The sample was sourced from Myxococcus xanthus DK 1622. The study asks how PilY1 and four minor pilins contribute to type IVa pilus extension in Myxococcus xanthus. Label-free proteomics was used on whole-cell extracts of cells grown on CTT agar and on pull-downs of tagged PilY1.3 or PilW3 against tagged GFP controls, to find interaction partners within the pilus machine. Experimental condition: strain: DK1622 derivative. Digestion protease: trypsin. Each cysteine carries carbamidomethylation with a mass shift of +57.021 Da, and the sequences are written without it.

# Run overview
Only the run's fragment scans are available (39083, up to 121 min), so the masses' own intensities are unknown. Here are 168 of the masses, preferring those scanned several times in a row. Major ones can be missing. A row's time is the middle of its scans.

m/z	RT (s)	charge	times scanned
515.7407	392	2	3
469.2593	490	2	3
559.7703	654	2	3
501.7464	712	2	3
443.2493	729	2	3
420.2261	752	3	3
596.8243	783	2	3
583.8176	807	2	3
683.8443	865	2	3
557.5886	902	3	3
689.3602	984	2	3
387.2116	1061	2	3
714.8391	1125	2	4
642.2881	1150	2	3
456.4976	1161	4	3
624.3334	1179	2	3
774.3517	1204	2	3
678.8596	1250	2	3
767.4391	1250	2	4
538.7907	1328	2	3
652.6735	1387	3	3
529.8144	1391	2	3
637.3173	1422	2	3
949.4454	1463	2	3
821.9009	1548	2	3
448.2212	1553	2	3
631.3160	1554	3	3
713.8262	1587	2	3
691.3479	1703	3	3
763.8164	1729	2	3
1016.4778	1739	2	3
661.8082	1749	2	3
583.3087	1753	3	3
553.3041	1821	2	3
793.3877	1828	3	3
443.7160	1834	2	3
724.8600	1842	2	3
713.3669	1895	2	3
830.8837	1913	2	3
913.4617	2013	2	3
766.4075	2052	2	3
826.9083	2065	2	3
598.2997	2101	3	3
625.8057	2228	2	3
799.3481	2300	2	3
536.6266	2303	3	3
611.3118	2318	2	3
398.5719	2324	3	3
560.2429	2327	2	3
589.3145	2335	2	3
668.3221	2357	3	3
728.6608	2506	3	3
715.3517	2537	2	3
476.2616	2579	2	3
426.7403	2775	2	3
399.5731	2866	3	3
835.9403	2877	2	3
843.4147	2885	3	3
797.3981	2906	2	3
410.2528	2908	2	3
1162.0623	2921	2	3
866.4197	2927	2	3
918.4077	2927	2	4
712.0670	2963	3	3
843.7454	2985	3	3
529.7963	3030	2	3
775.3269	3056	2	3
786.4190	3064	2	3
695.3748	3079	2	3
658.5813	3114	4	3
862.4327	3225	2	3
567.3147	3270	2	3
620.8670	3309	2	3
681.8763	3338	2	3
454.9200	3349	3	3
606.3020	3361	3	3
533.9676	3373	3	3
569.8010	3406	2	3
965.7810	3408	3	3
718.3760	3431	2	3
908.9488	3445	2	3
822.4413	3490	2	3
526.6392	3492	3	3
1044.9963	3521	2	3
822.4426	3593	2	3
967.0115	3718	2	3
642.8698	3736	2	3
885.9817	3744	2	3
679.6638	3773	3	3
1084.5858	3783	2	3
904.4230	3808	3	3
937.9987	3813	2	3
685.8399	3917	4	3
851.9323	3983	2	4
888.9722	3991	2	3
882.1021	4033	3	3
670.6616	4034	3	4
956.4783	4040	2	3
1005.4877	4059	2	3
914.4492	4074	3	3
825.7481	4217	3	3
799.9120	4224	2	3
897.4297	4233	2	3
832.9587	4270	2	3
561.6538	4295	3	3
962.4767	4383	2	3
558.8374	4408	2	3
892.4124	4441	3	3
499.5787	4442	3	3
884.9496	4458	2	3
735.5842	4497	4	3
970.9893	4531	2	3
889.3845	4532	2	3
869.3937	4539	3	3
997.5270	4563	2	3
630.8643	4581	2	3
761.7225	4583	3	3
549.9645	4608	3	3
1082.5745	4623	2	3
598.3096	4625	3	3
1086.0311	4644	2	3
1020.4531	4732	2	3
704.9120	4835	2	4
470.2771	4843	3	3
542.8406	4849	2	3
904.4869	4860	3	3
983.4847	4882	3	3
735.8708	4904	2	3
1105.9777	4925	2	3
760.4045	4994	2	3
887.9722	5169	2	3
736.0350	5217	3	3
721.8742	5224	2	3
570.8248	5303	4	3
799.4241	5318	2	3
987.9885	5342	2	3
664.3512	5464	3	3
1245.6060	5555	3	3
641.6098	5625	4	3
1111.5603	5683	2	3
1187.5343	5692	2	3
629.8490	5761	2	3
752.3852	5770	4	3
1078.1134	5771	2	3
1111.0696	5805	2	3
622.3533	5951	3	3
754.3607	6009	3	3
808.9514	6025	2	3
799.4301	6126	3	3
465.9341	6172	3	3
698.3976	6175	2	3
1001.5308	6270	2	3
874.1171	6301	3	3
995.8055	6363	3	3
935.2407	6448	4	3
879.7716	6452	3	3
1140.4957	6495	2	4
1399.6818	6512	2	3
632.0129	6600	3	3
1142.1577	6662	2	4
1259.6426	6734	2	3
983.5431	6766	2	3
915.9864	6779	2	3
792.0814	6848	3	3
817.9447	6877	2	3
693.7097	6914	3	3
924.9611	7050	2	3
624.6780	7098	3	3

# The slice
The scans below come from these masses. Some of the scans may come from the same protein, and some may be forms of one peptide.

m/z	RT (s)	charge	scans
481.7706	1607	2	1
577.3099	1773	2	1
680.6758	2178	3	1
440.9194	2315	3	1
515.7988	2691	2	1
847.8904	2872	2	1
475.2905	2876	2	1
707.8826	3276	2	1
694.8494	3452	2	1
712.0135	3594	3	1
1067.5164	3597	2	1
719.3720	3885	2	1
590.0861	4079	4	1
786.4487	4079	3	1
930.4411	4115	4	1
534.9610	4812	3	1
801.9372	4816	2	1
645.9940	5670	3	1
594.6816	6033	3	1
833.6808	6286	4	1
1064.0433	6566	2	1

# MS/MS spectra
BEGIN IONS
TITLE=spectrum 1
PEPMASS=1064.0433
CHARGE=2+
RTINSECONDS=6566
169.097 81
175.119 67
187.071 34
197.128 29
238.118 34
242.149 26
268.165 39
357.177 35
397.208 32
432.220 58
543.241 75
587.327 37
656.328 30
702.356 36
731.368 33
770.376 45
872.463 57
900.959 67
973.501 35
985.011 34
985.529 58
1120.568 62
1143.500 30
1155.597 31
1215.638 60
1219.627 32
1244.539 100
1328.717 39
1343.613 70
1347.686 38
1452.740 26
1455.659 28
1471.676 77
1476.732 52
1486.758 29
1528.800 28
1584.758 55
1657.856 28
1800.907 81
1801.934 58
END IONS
Assignments:
mz,ion
175.119,y1+
432.220,y4+
731.368,y7+
973.501,y9+
1120.568,y10+
1219.627,y11+
1347.686,y12+
1476.732,y13+
1800.907,y17+
900.959,y17++
985.011,y19++
238.118,b3-H2O+
357.177,VEQ internal
ID: GTPAPAGVEQVFEIALDGAER
ID confidence: almost certain

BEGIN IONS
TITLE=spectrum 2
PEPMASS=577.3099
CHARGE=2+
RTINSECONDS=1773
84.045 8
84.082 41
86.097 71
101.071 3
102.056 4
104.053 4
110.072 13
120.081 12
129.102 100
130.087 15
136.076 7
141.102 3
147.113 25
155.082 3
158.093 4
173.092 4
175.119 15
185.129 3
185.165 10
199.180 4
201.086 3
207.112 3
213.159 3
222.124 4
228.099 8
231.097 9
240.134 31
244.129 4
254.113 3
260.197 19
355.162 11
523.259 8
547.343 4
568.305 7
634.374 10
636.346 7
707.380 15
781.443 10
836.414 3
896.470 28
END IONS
Assignments:
mz,ion
147.113,y1+
260.197,y2+
547.343,y5+
634.374,y6+
781.443,y7+
896.470,y8+
129.102,y1-H2O+
130.087,y1-NH3+
240.134,b2-H2O+
355.162,b3-H2O+
102.056,a1+
568.305,prec-H2O++
185.165,VL-CO internal
213.159,VL internal
244.129,KD internal
84.045,immonium E-H2O
84.082,immonium K-NH3
86.097,immonium L/I
120.081,immonium F
ID: EKDFSTSVLK
ID confidence: almost certain

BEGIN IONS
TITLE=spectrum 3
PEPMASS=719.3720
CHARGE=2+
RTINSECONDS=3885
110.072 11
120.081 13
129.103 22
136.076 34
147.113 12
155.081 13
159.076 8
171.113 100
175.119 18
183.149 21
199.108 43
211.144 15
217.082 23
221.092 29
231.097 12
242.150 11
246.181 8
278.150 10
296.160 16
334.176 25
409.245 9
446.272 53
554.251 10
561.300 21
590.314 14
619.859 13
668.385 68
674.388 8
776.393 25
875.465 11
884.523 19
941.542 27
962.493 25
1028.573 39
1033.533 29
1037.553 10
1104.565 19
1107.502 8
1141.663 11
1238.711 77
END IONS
Assignments:
mz,ion
147.113,y1+
246.181,y2+
590.314,y5+
776.393,y6+
875.465,y7+
962.493,y8+
1033.533,y9+
1104.565,y10+
221.092,b2+
334.176,b3+
129.103,y1-H2O+
242.150,GLA internal
136.076,immonium Y
ID: YGLAASVWTQDVK
ID confidence: almost certain
Further peaks fit a co-eluting peptide: TPPLSGPILDGITR [z=2] - y1+ 175.119, b2+ 199.108, b3+ 296.160, b4+ 409.245, y4+ 446.272, y5+ 561.300, y6+ 674.388, y8+ 884.523, y9+ 941.542, y10+ 1028.573, y11+ 1141.663, y12+ 1238.711

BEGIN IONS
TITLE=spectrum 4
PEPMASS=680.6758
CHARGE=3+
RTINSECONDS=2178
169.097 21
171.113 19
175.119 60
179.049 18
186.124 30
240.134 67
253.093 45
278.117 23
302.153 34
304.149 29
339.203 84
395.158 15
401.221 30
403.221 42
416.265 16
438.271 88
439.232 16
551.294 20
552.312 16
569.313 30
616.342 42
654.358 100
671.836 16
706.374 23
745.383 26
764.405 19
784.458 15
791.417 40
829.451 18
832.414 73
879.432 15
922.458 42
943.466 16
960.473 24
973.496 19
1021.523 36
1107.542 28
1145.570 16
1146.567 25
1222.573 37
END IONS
Assignments:
mz,ion
175.119,y1+
416.265,y3+
616.342,y5+
745.383,y6+
832.414,y7+
960.473,y8+
1145.570,y11+
439.232,b4+
552.312,b5+
ID: TSHLLGSAQGGAQSEAEQLR
ID confidence: highly likely

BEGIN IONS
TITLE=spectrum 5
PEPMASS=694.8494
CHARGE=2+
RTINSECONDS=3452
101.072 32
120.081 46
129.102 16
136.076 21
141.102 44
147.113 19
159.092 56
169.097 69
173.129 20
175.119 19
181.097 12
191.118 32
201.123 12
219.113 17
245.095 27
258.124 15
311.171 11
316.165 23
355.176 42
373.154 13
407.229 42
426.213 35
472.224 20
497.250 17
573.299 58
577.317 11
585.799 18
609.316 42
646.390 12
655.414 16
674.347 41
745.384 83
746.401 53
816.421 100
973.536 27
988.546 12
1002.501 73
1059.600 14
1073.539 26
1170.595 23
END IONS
Assignments:
mz,ion
175.119,y1+
573.299,y5+
674.347,y6+
745.384,y7+
816.421,y8+
1002.501,y9+
1073.539,y10+
1170.595,y11+
585.799,y11++
219.113,b2+
316.165,b3+
191.118,a2+
141.102,PA-CO internal
169.097,PA internal
258.124,AW internal
355.176,PAW internal
426.213,PAWA internal
497.250,PAWAA internal
120.081,immonium F
159.092,immonium W
ID: AFPAWAATPATER
ID confidence: almost certain

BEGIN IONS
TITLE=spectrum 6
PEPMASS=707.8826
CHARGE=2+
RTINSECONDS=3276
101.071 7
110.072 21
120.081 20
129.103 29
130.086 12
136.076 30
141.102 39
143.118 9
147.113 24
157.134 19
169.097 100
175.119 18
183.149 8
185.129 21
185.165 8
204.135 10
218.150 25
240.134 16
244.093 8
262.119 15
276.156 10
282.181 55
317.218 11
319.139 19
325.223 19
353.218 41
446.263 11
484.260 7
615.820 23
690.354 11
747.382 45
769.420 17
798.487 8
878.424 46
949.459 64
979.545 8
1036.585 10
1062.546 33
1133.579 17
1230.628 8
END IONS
Assignments:
mz,ion
147.113,y1+
218.150,y2+
317.218,y3+
690.354,y6+
747.382,y7+
878.424,y8+
949.459,y9+
1062.546,y10+
1133.579,y11+
1230.628,y12+
615.820,y12++
185.129,b2+
282.181,b3+
353.218,b4+
129.103,y1-H2O+
130.086,y1-NH3+
157.134,a2+
325.223,a4+
141.102,AP-CO internal
169.097,AP internal
240.134,APA internal
484.260,PALAM internal
ID: IAPALAMGNCVVAK
ID confidence: almost certain

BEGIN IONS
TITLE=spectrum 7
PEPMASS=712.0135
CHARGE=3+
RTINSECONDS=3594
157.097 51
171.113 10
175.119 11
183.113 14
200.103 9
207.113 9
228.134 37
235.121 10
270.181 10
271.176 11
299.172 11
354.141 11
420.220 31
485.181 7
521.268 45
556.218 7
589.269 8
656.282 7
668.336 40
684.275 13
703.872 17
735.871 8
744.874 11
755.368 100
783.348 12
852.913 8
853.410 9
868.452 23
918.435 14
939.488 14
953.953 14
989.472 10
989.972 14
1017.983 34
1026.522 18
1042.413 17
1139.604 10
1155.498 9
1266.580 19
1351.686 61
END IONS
Assignments:
mz,ion
175.119,y1+
420.220,y4+
521.268,y5+
668.336,y6+
755.368,y7+
868.452,y8+
939.488,y9+
1026.522,y10+
1139.604,y11+
1351.686,y13+
744.874,y14++
852.913,y16++
918.435,y17++
953.953,y18++
989.472,y19++
1017.983,y20++
157.097,b2+
228.134,b3+
299.172,b4+
783.348,b8+
1266.580,b13+
735.871,y14-H2O++
589.269,b12-H2O++
271.176,a4+
200.103,GAA internal
235.121,HP internal
354.141,SEH internal
485.181,MSEH internal
853.410,y16++ isotope
989.972,y19++ isotope
ID: VGAAMSEHPDISAISFTGSTR
ID confidence: almost certain

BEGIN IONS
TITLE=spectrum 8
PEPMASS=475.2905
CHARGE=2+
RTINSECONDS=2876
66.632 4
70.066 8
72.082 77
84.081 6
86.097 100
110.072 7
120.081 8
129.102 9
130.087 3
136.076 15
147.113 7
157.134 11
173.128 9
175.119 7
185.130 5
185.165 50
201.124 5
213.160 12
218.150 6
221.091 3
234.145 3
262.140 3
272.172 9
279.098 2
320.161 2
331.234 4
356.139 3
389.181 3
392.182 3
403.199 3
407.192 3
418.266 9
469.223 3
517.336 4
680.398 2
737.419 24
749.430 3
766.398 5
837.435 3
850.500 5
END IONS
Assignments:
mz,ion
147.113,y1+
218.150,y2+
331.234,y3+
418.266,y4+
517.336,y5+
680.398,y6+
737.419,y7+
850.500,y8+
213.160,b2+
129.102,y1-H2O+
130.087,y1-NH3+
201.124,y2-NH3+
185.165,a2+
157.134,LA-CO internal
185.130,LA internal
221.091,GY internal
320.161,GYV internal
407.192,GYVS internal
72.082,immonium V
84.081,immonium K-NH3
86.097,immonium L/I
136.076,immonium Y
ID: VLGYVSLAK
ID confidence: almost certain

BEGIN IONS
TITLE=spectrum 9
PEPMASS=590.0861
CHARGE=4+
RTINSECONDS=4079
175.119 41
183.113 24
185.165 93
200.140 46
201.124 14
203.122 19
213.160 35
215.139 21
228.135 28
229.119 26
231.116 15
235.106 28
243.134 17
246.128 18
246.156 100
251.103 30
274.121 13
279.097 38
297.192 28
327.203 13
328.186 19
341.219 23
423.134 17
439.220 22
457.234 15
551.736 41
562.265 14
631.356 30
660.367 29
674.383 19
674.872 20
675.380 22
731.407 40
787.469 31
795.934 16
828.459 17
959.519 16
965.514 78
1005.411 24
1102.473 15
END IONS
Assignments:
mz,ion
175.119,y1+
246.156,y2+
660.367,y6+
731.407,y7+
965.514,y9+
631.356,y12++
674.872,y13++
795.934,y15++
959.519,y18++
213.160,b2+
341.219,b3+
185.165,a2+
183.113,LS-H2O internal
200.140,AK internal
201.124,LS internal
215.139,EL-CO internal
228.135,VQ internal
229.119,LD internal
243.134,EL internal
297.192,PAK internal
327.203,VQV internal
328.186,VLD internal
ID: LVQVLDVELSPAKPHASLVDAR
ID confidence: almost certain

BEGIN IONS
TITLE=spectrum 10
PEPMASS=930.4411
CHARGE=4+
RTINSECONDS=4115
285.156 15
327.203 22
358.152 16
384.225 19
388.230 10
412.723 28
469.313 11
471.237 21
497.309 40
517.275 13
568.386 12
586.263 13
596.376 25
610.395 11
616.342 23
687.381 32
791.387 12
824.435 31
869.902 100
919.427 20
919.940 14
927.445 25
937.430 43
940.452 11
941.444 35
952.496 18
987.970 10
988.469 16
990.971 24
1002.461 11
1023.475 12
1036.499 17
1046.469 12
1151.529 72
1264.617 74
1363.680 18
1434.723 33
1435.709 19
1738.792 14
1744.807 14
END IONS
Assignments:
mz,ion
388.230,y4+
517.275,y5+
616.342,y6+
687.381,y7+
824.435,y8+
412.723,y8++
952.496,y9+
1738.792,y17+
869.902,y17++
919.427,y18++
987.970,y19++
1023.475,y20++
1002.461,y29+++
358.152,b4+
471.237,b5+
586.263,b6+
940.452,b9+
1744.807,b17+
941.444,b18++
990.971,b19++
988.469,y19++ isotope
ID: GGGWLDKPEPATAETYAHVPDSDASDVQHAVEAAAR
ID confidence: highly likely

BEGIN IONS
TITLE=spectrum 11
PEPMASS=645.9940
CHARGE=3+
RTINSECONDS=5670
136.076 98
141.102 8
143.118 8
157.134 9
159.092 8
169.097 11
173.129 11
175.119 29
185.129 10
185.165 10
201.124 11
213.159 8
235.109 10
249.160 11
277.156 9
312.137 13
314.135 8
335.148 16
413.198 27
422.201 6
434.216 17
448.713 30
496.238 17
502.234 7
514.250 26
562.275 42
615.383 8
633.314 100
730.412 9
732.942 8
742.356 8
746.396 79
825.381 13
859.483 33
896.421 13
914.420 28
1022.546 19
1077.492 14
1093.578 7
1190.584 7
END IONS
Assignments:
mz,ion
175.119,y1+
335.148,y2+
434.216,y3+
562.275,y4+
633.314,y5+
746.396,y6+
859.483,y7+
1022.546,y8+
1093.578,y9+
314.135,b3+
413.198,b4+
514.250,b5+
914.420,b9+
1077.492,b10+
1190.584,b11+
496.238,b5-H2O+
825.381,b8-H2O+
896.421,b9-H2O+
157.134,LA-CO internal
173.129,VT-CO internal
185.129,LA internal
201.124,VT internal
235.109,AY internal
249.160,YL-CO internal
277.156,YL internal
136.076,immonium Y
ID: PSEVTPMTAYLLAQVCR
ID confidence: almost certain

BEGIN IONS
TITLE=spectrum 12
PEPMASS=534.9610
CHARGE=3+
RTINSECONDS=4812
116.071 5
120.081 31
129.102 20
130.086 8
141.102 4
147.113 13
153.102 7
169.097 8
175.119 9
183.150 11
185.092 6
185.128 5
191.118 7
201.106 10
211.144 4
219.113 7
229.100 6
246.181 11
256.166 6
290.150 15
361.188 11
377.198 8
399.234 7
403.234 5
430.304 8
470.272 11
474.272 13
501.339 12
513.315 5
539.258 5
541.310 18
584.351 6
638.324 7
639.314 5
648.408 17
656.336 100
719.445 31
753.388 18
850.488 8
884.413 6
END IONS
Assignments:
mz,ion
147.113,y1+
246.181,y2+
430.304,y4+
501.339,y5+
648.408,y6+
719.445,y7+
850.488,y8+
474.272,y9++
399.234,b3+
470.272,b4+
541.310,b5+
656.336,b6+
753.388,b7+
377.198,b7++
129.102,y1-H2O+
130.086,y1-NH3+
191.118,b3-H2O++
638.324,b6-H2O+
639.314,b6-NH3+
513.315,a5+
185.128,AL internal
201.106,PM-CO internal
219.113,AF internal
229.100,PM internal
256.166,AAL internal
290.150,AFA internal
361.188,AFAA internal
403.234,FAAL internal
120.081,immonium F
ID: RLEAADPMAFAALVK
ID confidence: almost certain

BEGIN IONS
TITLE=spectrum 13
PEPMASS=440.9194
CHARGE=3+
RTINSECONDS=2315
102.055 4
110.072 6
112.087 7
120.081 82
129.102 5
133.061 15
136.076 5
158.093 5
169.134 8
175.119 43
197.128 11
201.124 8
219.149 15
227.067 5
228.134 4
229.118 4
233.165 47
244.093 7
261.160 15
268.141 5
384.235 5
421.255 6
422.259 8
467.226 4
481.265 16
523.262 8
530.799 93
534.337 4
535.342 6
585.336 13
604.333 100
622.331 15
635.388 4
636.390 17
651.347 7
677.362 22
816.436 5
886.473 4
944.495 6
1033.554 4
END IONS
Assignments:
mz,ion
175.119,y1+
467.226,y3+
677.362,y5+
481.265,y7++
530.799,y8++
604.333,y9++
261.160,b2+
158.093,y1-NH3+
816.436,y6-NH3+
944.495,y7-NH3+
233.165,a2+
228.134,VQ internal
384.235,VQR internal
102.055,immonium E
112.087,immonium R-NH3
120.081,immonium F
136.076,immonium Y
ID: IFVQRPLYER
ID confidence: almost certain

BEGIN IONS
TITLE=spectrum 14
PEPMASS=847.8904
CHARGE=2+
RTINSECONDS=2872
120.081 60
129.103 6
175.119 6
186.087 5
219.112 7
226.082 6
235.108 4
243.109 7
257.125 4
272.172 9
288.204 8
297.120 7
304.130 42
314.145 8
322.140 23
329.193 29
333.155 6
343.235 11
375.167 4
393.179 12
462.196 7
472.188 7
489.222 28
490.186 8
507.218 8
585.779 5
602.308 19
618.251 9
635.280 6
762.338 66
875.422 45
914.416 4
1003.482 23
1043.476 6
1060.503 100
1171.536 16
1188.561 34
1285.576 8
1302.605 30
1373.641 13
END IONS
Assignments:
mz,ion
175.119,y1+
272.172,y2+
329.193,y3+
489.222,y4+
602.308,y5+
762.338,y6+
875.422,y7+
1003.482,y8+
1060.503,y9+
1188.561,y10+
1302.605,y11+
1373.641,y12+
322.140,b3+
393.179,b4+
507.218,b5+
635.280,b6+
1043.476,y9-NH3+
1171.536,y10-NH3+
1285.576,y11-NH3+
304.130,b3-H2O+
375.167,b4-H2O+
618.251,b6-NH3+
186.087,AN internal
219.112,FA internal
235.108,SF internal
243.109,NQ internal
314.145,ANQ internal
333.155,FAN internal
120.081,immonium F
ID: SSFANQGQICLCGPR
ID confidence: almost certain

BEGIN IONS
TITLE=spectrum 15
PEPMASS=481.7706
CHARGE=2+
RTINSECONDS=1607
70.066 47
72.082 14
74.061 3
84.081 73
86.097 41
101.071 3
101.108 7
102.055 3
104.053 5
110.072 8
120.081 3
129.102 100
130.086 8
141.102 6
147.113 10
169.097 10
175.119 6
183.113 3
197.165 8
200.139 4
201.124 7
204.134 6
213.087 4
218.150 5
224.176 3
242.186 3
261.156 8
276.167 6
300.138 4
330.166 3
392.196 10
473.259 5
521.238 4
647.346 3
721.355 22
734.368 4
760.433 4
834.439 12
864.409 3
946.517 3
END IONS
Assignments:
mz,ion
147.113,y1+
204.134,y2+
261.156,y3+
392.196,y4+
521.238,y5+
721.355,y7+
834.439,y8+
242.186,b2+
129.102,y1-H2O+
130.086,y1-NH3+
224.176,b2-H2O+
101.108,a1+
473.259,prec-NH3++
330.166,SLE internal
84.081,immonium K-NH3
86.097,immonium L/I
102.055,immonium E
104.053,immonium M
ID: KLSLEMGGK
ID confidence: almost certain

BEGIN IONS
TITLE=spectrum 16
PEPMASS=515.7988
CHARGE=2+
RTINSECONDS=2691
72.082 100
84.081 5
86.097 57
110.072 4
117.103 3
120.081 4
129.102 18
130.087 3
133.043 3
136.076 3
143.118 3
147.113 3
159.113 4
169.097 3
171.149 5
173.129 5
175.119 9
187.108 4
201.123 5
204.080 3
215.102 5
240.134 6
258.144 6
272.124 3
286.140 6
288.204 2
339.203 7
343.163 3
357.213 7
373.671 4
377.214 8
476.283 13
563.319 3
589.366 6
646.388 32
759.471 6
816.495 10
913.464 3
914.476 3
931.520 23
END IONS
Assignments:
mz,ion
175.119,y1+
646.388,y5+
816.495,y7+
931.520,y8+
215.102,b2+
914.476,y8-NH3+
187.108,a2+
286.140,DVA internal
72.082,immonium V
86.097,immonium L/I
ID: VDVAAMLRR
ID confidence: less likely

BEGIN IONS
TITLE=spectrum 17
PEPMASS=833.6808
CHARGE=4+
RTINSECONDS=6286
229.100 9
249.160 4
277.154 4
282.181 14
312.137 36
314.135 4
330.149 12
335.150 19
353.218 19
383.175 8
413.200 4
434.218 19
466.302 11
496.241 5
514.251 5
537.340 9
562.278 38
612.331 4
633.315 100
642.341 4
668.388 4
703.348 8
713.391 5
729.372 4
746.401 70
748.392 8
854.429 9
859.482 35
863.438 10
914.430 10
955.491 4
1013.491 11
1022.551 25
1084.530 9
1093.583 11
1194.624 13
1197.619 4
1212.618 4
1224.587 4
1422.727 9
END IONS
Against scan 11, this peptide measures about 1395.73 Da heavier. Shared peaks include scan 11's y2+, y3+, y4+, y5+, y6+, y7+, y8+ and y9+.
Assignments:
mz,ion
335.150,y2+
434.218,y3+
562.278,y4+
633.315,y5+
746.401,y6+
859.482,y7+
1022.551,y8+
1093.583,y9+
1194.624,y10+
1422.727,y12+
282.181,b3+
353.218,b4+
466.302,b5+
537.340,b6+
668.388,b7+
1197.619,b12+
955.491,b19++
729.372,y6-NH3+
703.348,y12-NH3++
229.100,PM internal
249.160,YL-CO internal
277.154,YL internal
312.137,TPM-H2O internal
314.135,PSE internal
330.149,TPM internal
413.200,PSEV internal
514.251,PSEVT internal
ID: IAPALAMGNCVVAKPSEVTPMTAYLLAQVCR
ID confidence: almost certain

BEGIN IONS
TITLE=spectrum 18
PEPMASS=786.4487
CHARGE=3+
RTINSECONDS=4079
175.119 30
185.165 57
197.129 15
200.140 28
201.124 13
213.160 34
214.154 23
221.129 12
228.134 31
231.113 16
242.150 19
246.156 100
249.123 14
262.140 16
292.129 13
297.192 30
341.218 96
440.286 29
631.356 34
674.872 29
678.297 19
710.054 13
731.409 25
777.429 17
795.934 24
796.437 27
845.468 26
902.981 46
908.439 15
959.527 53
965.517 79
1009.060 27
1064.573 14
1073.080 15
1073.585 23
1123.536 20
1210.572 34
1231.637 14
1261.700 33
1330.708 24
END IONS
Same neutral mass as scan 9, in a different charge state and at about the same time. Shared peaks include that scan's y1+, y2+, y7+, y9+, y12++, y13++, y15++ and y18++.
Assignments:
mz,ion
175.119,y1+
246.156,y2+
731.409,y7+
965.517,y9+
1261.700,y12+
631.356,y12++
674.872,y13++
795.934,y15++
845.468,y16++
902.981,y17++
959.527,y18++
1009.060,y19++
1073.080,y20++
213.160,b2+
341.218,b3+
440.286,b4+
1064.573,y20-NH3++
185.165,a2+
200.140,AK internal
201.124,LS internal
228.134,VQ internal
297.192,PAK internal
796.437,y15++ isotope
1073.585,y20++ isotope
ID: LVQVLDVELSPAKPHASLVDAR
ID confidence: almost certain

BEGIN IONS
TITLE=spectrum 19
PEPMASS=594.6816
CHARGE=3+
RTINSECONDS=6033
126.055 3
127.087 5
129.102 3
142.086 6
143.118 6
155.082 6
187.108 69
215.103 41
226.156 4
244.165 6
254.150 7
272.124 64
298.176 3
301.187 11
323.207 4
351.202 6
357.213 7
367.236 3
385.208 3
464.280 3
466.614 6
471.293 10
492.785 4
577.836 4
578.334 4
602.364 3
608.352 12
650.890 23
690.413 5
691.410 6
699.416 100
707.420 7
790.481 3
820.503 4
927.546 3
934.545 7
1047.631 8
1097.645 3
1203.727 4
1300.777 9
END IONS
Assignments:
mz,ion
244.165,y2+
301.187,y3+
471.293,y5+
608.352,y6+
707.420,y7+
820.503,y8+
934.545,y9+
1047.631,y10+
1203.727,y12+
602.364,y12++
1300.777,y13+
650.890,y13++
699.416,y14++
215.103,b2+
272.124,b3+
385.208,b4+
129.102,y1-H2O+
226.156,y2-H2O+
187.108,a2+
357.213,a4+
127.087,PG-CO internal
155.082,PG internal
254.150,PGV internal
351.202,PPGV internal
367.236,VGLP internal
578.334,PPGVLN internal
ID: DVGLPPGVLNLVHGLGPK
ID confidence: almost certain

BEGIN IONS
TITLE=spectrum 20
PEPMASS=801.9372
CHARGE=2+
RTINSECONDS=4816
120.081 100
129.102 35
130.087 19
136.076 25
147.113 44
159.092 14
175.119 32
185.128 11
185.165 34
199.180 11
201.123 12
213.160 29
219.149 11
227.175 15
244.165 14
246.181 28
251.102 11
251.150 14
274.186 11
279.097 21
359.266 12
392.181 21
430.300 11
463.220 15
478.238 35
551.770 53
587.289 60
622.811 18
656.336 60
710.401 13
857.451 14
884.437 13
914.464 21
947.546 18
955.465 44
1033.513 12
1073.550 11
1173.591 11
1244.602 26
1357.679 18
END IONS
The same neutral mass as scan 12, in a different charge state and at about the same time. Shared peaks include that scan's b6+, y1+, y2+ and y4+.
Assignments:
mz,ion
147.113,y1+
246.181,y2+
359.266,y3+
430.300,y4+
947.546,y9+
656.336,b6+
884.437,b8+
955.465,b9+
478.238,b9++
551.770,b10++
587.289,b11++
1244.602,b12+
622.811,b12++
1357.679,b13+
129.102,y1-H2O+
130.087,y1-NH3+
185.128,AL internal
185.165,LV-CO internal
213.160,LV internal
120.081,immonium F
ID: RLEAADPMAFAALVK
ID confidence: almost certain

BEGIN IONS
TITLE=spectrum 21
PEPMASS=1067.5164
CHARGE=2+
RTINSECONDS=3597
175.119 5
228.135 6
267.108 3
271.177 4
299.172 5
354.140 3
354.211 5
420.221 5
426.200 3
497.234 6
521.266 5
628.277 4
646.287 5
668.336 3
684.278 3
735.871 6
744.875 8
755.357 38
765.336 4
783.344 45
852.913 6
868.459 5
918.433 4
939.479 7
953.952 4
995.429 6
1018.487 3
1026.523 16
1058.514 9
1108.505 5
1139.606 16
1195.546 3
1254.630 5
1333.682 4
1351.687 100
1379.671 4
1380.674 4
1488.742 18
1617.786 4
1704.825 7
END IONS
The same neutral mass as scan 7, at another charge and at about the same time. Shared peaks include scan 7's y9+, y10+, y11+, y13+, y14++, y16++, y17++ and y18++.
Assignments:
mz,ion
175.119,y1+
420.221,y4+
521.266,y5+
668.336,y6+
868.459,y8+
939.479,y9+
1026.523,y10+
1139.606,y11+
1254.630,y12+
1351.687,y13+
1488.742,y14+
744.875,y14++
1617.786,y15+
1704.825,y16+
852.913,y16++
918.433,y17++
953.952,y18++
228.135,b3+
299.172,b4+
646.287,b7+
783.344,b8+
995.429,b10+
1108.505,b11+
1195.546,b12+
1379.671,b14+
1333.682,y13-H2O+
735.871,y14-H2O++
628.277,b7-H2O+
765.336,b8-H2O+
271.177,a4+
1058.514,prec-H2O++
267.108,EH internal
354.140,SEH internal
1380.674,b14+ isotope
ID: VGAAMSEHPDISAISFTGSTR
ID confidence: almost certain

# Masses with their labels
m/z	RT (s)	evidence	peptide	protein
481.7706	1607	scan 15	KLSLEMGGK	2-aminomuconic semialdehyde dehydrogenase (Q1DDU1)
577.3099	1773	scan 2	EKDFSTSVLK	Transcriptional regulator, AraC family (Q1DEM4)
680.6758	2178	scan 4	TSHLLGSAQGGAQSEAEQLR	mchA
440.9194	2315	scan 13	IFVQRPLYER	2-aminomuconic semialdehyde dehydrogenase (Q1DDU1)
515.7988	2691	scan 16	VDVAAMLRR (only a guess)	a variant or close relative of mchA, if the peptide is right
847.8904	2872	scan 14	SSFANQGQICLCGPR	2-aminomuconic semialdehyde dehydrogenase (Q1DDU1)
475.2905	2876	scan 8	VLGYVSLAK	2-aminomuconic semialdehyde dehydrogenase (Q1DDU1)
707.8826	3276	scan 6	IAPALAMGNCVVAK	2-aminomuconic semialdehyde dehydrogenase (Q1DDU1)
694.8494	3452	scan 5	AFPAWAATPATER	2-aminomuconic semialdehyde dehydrogenase (Q1DDU1)
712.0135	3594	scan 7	VGAAMSEHPDISAISFTGSTR	2-aminomuconic semialdehyde dehydrogenase (Q1DDU1)
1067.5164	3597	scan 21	VGAAMSEHPDISAISFTGSTR	2-aminomuconic semialdehyde dehydrogenase (Q1DDU1)
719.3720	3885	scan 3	YGLAASVWTQDVK	2-aminomuconic semialdehyde dehydrogenase (Q1DDU1)
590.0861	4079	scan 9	LVQVLDVELSPAKPHASLVDAR	Transcriptional regulator, AraC family (Q1DEM4)
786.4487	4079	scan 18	LVQVLDVELSPAKPHASLVDAR	Transcriptional regulator, AraC family (Q1DEM4)
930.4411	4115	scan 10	GGGWLDKPEPATAETYAHVPDSDASDVQHAVEAAAR	2-aminomuconic semialdehyde dehydrogenase (Q1DDU1)
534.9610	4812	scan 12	RLEAADPMAFAALVK	Transcriptional regulator, AraC family (Q1DEM4)
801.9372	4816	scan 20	RLEAADPMAFAALVK	Transcriptional regulator, AraC family (Q1DEM4)
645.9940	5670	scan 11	PSEVTPMTAYLLAQVCR	2-aminomuconic semialdehyde dehydrogenase (Q1DDU1)
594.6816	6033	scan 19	DVGLPPGVLNLVHGLGPK	2-aminomuconic semialdehyde dehydrogenase (Q1DDU1)
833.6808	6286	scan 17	IAPALAMGNCVVAKPSEVTPMTAYLLAQVCR	2-aminomuconic semialdehyde dehydrogenase (Q1DDU1)
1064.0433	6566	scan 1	GTPAPAGVEQVFEIALDGAER	mchA

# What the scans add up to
- Scans 1 and 4: 2 peptides of Polyketide synthase (mchA, Q1D518). These scans cover residues 1416-1436 and 1994-2013 of its 2152 residues. Scan 16 may belong here too.
- Scans 2, 9, 12, 18 and 20: 3 peptides of Transcriptional regulator, AraC family (MXAN_0631, Q1DEM4). These scans cover residues 4-40 and 46-55 of its 257 residues.
- Scans 3, 5, 6, 7, 8, 10, 11, 13, 14, 15, 17, 19 and 21: 12 peptides of 2-aminomuconic semialdehyde dehydrogenase (MXAN_0921, Q1DDU1). These scans cover residues 17-65, 160-229, 244-252, 273-297, 333-341 and 410-422 of its 480 residues.